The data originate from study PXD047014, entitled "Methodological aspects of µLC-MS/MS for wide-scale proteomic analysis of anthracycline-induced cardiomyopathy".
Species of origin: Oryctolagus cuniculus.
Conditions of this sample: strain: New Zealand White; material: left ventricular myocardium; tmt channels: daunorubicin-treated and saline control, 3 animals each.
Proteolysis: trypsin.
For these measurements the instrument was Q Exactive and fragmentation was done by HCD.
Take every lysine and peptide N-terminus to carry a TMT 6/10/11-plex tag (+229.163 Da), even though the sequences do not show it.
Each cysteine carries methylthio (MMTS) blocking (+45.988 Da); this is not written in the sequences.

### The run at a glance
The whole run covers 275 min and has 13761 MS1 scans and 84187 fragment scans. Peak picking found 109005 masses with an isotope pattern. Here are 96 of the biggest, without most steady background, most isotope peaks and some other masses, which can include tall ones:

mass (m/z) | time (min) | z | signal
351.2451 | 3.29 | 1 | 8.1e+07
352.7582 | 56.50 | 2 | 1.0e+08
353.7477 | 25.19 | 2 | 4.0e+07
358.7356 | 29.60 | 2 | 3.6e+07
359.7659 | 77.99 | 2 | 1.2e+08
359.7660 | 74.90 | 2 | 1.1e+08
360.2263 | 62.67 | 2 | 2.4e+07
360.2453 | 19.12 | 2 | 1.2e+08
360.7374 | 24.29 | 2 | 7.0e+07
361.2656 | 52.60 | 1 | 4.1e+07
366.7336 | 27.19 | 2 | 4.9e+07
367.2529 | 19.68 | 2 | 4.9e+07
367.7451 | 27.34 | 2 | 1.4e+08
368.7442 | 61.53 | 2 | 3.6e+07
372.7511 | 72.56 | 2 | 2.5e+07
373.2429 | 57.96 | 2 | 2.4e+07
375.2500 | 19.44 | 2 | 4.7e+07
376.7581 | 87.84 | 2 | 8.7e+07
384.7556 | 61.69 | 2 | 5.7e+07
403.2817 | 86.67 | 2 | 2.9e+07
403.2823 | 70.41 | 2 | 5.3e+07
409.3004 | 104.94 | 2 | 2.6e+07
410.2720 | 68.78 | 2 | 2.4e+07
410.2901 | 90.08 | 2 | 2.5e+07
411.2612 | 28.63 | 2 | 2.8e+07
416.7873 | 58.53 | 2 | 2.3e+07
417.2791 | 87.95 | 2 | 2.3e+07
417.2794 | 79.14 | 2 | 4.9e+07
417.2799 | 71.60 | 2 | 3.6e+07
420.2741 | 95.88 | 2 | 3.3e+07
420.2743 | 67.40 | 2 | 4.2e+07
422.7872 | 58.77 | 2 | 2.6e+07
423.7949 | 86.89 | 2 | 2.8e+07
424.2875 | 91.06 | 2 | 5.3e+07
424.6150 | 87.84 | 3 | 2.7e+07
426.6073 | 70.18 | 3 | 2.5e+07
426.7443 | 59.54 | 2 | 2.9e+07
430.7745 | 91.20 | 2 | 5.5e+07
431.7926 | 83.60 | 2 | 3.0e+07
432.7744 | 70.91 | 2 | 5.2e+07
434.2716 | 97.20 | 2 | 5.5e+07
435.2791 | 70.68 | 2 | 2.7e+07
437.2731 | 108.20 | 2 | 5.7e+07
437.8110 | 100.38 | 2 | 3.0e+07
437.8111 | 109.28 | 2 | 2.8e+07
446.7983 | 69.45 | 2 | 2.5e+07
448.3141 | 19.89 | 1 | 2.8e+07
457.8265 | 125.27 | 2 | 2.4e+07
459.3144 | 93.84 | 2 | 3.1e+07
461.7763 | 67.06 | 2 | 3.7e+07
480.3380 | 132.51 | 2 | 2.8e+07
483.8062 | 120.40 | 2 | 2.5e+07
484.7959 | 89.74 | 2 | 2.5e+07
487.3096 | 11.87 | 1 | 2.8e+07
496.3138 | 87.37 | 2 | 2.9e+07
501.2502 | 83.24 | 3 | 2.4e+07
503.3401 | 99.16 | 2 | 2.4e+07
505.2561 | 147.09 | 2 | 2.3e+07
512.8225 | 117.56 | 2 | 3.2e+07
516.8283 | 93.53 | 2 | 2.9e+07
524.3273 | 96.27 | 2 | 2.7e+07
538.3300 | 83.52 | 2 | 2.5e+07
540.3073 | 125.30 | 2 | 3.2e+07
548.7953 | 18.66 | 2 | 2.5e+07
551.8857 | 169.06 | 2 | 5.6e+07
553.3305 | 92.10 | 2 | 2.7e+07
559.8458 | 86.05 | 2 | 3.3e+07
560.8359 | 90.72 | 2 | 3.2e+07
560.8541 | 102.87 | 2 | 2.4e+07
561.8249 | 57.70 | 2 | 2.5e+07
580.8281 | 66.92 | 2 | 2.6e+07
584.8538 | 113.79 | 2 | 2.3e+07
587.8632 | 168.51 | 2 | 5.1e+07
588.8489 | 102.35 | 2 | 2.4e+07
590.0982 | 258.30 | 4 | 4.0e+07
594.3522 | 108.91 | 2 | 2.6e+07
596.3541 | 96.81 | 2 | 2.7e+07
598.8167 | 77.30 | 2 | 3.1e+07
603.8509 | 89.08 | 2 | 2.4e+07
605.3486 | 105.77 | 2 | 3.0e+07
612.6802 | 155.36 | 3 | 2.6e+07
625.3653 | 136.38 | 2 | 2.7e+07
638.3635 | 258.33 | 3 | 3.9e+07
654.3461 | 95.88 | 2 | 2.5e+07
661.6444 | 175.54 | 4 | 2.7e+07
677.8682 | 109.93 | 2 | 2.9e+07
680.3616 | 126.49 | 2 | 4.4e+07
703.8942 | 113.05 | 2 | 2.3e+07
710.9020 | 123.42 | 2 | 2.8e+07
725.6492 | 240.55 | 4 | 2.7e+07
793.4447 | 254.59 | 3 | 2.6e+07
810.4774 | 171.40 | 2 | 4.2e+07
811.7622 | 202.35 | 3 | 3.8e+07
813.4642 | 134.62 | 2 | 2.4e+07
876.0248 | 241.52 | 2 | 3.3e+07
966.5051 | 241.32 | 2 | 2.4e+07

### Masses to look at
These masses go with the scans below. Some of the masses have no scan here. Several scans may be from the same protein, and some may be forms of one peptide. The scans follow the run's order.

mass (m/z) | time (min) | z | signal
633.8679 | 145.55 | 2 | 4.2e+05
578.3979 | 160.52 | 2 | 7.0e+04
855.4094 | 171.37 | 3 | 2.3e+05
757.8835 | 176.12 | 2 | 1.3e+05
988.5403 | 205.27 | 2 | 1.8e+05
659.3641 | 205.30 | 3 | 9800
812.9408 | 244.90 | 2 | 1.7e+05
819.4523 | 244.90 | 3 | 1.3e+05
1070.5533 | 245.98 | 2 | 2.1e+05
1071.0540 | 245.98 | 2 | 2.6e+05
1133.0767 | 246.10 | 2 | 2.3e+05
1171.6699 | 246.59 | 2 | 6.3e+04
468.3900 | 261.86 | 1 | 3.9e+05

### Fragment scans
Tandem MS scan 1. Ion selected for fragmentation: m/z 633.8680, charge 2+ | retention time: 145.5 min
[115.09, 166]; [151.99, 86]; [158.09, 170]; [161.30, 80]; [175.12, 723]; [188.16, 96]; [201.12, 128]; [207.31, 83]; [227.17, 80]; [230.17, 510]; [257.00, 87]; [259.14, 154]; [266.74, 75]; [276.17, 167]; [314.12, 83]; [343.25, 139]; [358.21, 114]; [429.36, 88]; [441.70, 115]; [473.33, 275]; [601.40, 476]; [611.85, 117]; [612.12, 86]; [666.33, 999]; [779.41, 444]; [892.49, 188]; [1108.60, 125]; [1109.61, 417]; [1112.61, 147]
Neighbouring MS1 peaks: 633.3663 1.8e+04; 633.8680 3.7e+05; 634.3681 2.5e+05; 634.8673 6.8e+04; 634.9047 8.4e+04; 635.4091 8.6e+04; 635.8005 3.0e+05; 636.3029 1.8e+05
ID: GTYDILVTR
Reliability: high
Marked peaks: y1-NH3 158.09, y1 175.12, int(VT) 201.12, int(IL) 227.17, whole tag 230.17, y2-NH3 259.14, y2 276.17, y3-NH3 358.21, y5 601.40, b4 666.33, b5 779.41, b6 892.49

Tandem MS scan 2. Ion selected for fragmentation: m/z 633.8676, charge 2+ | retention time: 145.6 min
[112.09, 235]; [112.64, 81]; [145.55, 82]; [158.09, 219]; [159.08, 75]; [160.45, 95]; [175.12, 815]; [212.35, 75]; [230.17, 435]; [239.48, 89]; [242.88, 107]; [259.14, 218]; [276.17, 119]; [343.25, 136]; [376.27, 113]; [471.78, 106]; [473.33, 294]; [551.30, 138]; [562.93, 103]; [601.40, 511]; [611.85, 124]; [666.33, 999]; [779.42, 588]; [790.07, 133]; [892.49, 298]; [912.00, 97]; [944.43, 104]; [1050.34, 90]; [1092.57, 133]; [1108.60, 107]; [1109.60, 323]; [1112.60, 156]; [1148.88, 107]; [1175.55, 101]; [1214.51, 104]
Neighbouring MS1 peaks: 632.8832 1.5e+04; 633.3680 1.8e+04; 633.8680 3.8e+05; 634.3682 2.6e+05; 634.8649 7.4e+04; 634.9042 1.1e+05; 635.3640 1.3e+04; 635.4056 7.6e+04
Same precursor as scan 1 and at about the same time. The peaks in common include that scan's b4, b5, b6, y1, y2 and y5.
ID: GTYDILVTR
Reliability: high
Marked peaks: immonium R-NH3 112.09, y1-NH3 158.09, y1 175.12, whole tag 230.17, y2-NH3 259.14, y2 276.17, b3 551.30, y5 601.40, b4 666.33, b5 779.42, b6 892.49

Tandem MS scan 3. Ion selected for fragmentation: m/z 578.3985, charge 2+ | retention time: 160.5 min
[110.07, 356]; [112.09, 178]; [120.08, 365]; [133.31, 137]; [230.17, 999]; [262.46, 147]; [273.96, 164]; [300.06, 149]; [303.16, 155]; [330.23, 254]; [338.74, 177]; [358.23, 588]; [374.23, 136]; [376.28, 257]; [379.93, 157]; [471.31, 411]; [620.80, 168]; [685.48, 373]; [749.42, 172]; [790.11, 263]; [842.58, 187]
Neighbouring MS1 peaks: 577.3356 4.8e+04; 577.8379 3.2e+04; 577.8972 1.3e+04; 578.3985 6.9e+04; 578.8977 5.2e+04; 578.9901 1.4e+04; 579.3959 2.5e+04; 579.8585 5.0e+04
ID: AGIPVLK
Reliability: medium
Marked peaks: whole tag 230.17, a2 330.23, b2 358.23, y1 376.28, b3 471.31, y4 685.48

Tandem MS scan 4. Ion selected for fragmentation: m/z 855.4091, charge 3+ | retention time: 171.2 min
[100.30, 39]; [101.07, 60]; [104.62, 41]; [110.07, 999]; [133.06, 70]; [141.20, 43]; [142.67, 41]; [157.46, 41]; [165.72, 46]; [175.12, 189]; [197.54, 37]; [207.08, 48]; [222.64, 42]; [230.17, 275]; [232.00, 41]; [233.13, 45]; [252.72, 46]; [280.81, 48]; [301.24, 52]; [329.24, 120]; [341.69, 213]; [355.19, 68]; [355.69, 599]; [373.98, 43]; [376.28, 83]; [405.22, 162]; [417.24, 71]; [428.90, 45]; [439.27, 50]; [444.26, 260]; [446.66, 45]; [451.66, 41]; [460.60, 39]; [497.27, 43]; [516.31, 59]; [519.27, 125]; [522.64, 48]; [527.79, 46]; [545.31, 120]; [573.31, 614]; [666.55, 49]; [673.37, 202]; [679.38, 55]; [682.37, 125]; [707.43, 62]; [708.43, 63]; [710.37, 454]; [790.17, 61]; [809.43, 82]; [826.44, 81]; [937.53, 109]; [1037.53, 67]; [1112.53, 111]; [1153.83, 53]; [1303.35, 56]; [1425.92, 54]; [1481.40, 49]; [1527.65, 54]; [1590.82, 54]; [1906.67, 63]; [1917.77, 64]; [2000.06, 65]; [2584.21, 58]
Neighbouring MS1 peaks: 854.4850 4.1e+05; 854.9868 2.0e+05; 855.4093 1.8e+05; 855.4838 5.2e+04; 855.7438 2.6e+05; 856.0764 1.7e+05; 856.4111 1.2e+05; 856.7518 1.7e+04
ID: VDEHVIDQGDDGDNFYVIER
Reliability: high
Marked peaks: immonium Q 101.07, immonium H 110.07, y1 175.12, whole tag 230.17, a1 301.24, b1 329.24, b4++ 355.69, b5++ 405.22, y3 417.24, b2 444.26, y4 516.31, b7++ 519.27, a3 545.31, b3 573.31, y5 679.38, a4 682.37, b4 710.37, b5 809.43, y6 826.44, y9 1112.53

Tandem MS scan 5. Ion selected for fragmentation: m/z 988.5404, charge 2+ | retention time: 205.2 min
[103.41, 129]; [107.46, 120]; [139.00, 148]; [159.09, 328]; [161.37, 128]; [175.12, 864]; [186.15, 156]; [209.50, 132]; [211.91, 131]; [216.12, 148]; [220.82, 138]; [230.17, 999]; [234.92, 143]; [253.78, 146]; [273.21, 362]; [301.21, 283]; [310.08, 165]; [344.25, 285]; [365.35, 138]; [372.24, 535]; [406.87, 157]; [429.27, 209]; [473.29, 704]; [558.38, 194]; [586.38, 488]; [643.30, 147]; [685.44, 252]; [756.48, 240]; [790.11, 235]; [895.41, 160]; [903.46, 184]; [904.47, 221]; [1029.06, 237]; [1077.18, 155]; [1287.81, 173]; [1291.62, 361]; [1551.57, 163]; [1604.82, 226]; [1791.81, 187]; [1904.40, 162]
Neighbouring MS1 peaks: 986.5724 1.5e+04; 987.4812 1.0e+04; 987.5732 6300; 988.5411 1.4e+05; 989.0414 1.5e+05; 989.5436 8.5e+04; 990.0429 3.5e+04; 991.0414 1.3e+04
ID: AATIVATSEGSLWGLDR
Reliability: high
Marked peaks: immonium W 159.09, y1 175.12, whole tag 230.17, a1 273.21, b1 301.21, a2 344.25, b2 372.24, b3 473.29, a4 558.38, b4 586.38, b5 685.44, b6 756.48, y8 903.46, y12 1291.62, y15 1604.82

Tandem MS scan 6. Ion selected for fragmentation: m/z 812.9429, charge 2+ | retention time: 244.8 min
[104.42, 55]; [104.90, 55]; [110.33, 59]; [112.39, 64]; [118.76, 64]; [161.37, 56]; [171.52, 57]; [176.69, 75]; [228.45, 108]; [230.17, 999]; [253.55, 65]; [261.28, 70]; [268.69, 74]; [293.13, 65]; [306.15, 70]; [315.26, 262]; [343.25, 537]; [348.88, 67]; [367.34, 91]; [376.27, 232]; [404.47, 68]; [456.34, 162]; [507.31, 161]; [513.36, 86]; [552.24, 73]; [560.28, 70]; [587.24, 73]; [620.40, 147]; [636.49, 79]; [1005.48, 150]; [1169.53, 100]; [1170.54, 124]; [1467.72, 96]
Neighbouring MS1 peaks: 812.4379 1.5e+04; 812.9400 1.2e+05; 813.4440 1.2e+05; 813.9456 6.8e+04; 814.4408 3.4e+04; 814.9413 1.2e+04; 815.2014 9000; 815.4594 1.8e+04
ID: LLGPCMDIMK
Reliability: high
Marked peaks: whole tag 230.17, a1 315.26, b1 343.25, y1 376.27, b2 456.34, y2 507.31, b3 513.36, y3 620.40, b7 1005.48, y8 1169.53

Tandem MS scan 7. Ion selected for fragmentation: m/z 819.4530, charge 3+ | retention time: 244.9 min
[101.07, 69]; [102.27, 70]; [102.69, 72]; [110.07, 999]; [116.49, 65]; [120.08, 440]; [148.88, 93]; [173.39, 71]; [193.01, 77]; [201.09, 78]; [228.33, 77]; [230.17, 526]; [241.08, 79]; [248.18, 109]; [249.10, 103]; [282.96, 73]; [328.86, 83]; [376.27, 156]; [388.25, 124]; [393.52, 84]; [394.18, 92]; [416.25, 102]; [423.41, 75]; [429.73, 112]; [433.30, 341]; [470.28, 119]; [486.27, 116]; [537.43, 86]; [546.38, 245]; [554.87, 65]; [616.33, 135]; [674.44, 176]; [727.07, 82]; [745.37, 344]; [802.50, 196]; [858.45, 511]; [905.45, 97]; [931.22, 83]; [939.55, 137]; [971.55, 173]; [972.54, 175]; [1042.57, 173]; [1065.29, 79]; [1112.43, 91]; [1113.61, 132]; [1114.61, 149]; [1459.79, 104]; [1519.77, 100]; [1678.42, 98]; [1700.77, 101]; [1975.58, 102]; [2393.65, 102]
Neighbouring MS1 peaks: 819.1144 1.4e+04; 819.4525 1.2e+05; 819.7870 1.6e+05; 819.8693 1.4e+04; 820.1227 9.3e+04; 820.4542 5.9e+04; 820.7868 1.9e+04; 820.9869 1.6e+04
ID: WAEELIAAFQEHQQLGK
Reliability: high
Marked peaks: immonium Q 101.07, immonium H 110.07, immonium F 120.08, int(AE) 201.09, whole tag 230.17, y1 376.27, a1 388.25, int(HQQ) 394.18, b1 416.25, y2 433.30, y6++ 470.28, y3 546.38, b3 616.33, y4 674.44, b4 745.37, y5 802.50, b5 858.45, y6 939.55, b6 971.55, b6 13C 972.54, b7 1042.57, b8 1113.61, b8 13C 1114.61

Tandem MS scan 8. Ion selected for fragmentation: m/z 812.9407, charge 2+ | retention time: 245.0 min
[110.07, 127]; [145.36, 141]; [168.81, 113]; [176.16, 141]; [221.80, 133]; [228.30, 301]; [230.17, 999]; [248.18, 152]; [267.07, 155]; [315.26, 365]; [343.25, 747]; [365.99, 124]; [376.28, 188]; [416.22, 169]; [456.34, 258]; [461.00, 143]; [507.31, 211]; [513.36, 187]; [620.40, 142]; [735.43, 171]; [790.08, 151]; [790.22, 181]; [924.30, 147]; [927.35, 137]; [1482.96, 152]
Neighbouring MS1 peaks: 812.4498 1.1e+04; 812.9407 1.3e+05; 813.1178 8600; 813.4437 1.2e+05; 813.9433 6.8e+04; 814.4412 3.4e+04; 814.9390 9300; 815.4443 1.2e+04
Same precursor as scan 6 and at about the same time. The peaks in common include that scan's b1, b2, b3, y1, y2 and y3.
ID: LLGPCMDIMK
Reliability: high
Marked peaks: whole tag 230.17, a1 315.26, b1 343.25, y1 376.28, b2 456.34, y2 507.31, b3 513.36, y3 620.40, y4 735.43

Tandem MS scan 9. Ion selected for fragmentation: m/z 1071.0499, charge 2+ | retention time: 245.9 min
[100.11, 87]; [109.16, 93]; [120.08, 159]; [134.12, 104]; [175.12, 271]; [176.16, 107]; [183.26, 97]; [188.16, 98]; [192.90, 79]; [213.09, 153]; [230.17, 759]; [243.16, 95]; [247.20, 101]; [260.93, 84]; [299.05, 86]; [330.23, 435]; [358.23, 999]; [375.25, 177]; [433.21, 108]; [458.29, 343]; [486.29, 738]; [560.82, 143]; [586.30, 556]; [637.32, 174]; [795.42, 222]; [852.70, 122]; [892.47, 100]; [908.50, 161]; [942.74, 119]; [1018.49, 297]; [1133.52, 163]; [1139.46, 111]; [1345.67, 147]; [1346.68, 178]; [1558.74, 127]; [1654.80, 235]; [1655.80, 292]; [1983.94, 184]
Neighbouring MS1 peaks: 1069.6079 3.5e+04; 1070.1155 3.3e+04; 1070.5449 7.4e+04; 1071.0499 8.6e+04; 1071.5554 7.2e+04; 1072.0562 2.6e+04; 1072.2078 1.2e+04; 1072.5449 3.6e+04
ID: QQPPDLVDFAVDYFTR with an M+1 precursor
Reliability: high
Marked peaks: immonium F 120.08, y1 175.12, int(PD) 213.09, whole tag 230.17, a1 330.23, b1 358.23, int(VDFA) 433.21, a2 458.29, b2 486.29, y4 586.30, int(PPDLVD) 637.32, b5 795.42, b6 908.50, y8 1018.49, y9 1133.52, y11 1345.67, y11 13C 1346.68, y14 1654.80, y14 13C 1655.80

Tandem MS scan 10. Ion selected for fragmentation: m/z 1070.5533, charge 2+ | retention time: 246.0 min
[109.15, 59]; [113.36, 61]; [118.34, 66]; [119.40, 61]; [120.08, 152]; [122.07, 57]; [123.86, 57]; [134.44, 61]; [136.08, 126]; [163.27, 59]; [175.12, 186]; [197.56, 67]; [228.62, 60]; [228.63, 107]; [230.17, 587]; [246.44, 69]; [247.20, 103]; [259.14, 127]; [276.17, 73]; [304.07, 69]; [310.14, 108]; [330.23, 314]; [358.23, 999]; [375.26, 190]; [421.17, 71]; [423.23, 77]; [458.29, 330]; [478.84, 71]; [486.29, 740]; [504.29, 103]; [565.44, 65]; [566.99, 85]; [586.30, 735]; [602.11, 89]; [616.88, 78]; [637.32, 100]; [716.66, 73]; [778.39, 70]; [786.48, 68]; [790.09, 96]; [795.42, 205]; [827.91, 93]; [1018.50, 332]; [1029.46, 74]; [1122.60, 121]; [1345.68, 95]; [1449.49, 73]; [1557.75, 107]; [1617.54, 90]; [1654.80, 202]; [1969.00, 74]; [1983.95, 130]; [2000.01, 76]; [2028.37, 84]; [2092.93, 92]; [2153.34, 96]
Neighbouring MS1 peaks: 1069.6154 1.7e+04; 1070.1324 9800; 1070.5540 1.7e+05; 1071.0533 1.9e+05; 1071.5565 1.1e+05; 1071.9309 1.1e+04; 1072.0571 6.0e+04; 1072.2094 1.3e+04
ID: QQPPDLVDFAVDYFTR
Reliability: high
Marked peaks: immonium F 120.08, immonium Y 136.08, y1 175.12, whole tag 230.17, y2-NH3 259.14, y2 276.17, int(PPD) 310.14, a1 330.23, b1 358.23, y3 423.23, a2 458.29, b2 486.29, y4 586.30, int(PPDLVD) 637.32, b5-NH3 778.39, b5 795.42, y14++ 827.91, y8 1018.50, b8 1122.60, y11 1345.68, y13 1557.75, y14 1654.80

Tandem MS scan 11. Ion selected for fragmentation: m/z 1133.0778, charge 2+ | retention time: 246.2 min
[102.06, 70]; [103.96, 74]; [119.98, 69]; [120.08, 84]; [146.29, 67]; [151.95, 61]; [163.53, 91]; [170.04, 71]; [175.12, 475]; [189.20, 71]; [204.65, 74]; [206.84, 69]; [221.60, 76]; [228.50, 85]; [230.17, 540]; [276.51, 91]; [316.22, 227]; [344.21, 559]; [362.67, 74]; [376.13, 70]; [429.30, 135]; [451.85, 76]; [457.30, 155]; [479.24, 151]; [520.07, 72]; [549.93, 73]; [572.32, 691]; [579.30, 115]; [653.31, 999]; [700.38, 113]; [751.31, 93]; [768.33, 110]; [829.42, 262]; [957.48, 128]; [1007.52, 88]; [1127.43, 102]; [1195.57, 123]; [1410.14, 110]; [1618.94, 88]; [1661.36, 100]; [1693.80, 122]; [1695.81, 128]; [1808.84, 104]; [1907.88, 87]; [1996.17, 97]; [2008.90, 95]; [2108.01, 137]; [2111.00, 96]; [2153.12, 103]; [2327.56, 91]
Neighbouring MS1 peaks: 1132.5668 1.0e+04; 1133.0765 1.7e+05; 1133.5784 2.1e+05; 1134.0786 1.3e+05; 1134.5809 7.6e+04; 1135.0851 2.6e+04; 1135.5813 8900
ID: NLDQEQLSQVLDAMFER
Reliability: high
Marked peaks: immonium E 102.06, immonium F 120.08, y1 175.12, whole tag 230.17, a1 316.22, b1 344.21, a2 429.30, b2 457.30, b3 572.32, y5 653.31, b4 700.38, y6-NH3 751.31, y6 768.33, b5 829.42, b6 957.48, y10 1195.57, y14 1693.80, y15 1808.84

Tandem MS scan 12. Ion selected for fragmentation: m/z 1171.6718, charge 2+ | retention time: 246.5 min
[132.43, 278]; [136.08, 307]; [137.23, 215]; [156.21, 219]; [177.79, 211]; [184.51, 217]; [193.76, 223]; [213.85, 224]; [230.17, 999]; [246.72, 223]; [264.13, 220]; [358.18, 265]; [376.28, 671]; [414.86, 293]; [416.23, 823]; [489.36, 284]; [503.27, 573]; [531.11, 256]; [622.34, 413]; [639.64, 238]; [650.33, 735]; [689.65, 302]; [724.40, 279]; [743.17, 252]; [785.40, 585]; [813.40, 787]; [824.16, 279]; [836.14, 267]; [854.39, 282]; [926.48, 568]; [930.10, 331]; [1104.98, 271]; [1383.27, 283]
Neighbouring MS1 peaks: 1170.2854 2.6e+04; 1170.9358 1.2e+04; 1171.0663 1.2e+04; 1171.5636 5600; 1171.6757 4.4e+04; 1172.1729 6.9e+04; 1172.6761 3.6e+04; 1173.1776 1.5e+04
ID: ADSFYIIESGEVSILIK
Reliability: fairly high
Marked peaks: immonium Y 136.08, whole tag 230.17, y1 376.28, b2 416.23, y2 489.36, b3 503.27, a4 622.34, b4 650.33, a5 785.40, b5 813.40, b6 926.48

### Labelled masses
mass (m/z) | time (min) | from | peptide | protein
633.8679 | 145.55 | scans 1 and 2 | GTYDILVTR | PRKAR2A
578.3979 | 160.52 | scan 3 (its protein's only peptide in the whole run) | AGIPVLK (uncertain) | Multidrug resistance-associated protein 1-like (G1TK54), if the peptide is right (rests on one peptide)
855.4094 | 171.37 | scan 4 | VDEHVIDQGDDGDNFYVIER | PRKAR2A
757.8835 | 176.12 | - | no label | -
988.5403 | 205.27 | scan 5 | AATIVATSEGSLWGLDR | PRKAR2A
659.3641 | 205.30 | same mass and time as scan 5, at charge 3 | AATIVATSEGSLWGLDR | PRKAR2A
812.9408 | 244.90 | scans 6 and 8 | LLGPCMDIMK | PRKAR2A
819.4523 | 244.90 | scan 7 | WAEELIAAFQEHQQLGK | CLYBL
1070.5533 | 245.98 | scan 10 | QQPPDLVDFAVDYFTR | PRKAR2A
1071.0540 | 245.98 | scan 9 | QQPPDLVDFAVDYFTR with an M+1 precursor | PRKAR2A
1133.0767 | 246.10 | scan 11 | NLDQEQLSQVLDAMFER | PRKAR2A
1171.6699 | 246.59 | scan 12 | ADSFYIIESGEVSILIK | PRKAR2A
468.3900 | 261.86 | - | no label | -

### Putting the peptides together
- Scans 1, 2, 4, 5, 6, 8, 9, 10, 11 and 12: 7 peptides of cAMP-dependent protein kinase type II-alpha regulatory subunit (PRKAR2A, G1U522). These scans cover residues 24-39, 139-155, 159-187, 215-231, 292-308 and 367-376 of its 401 residues.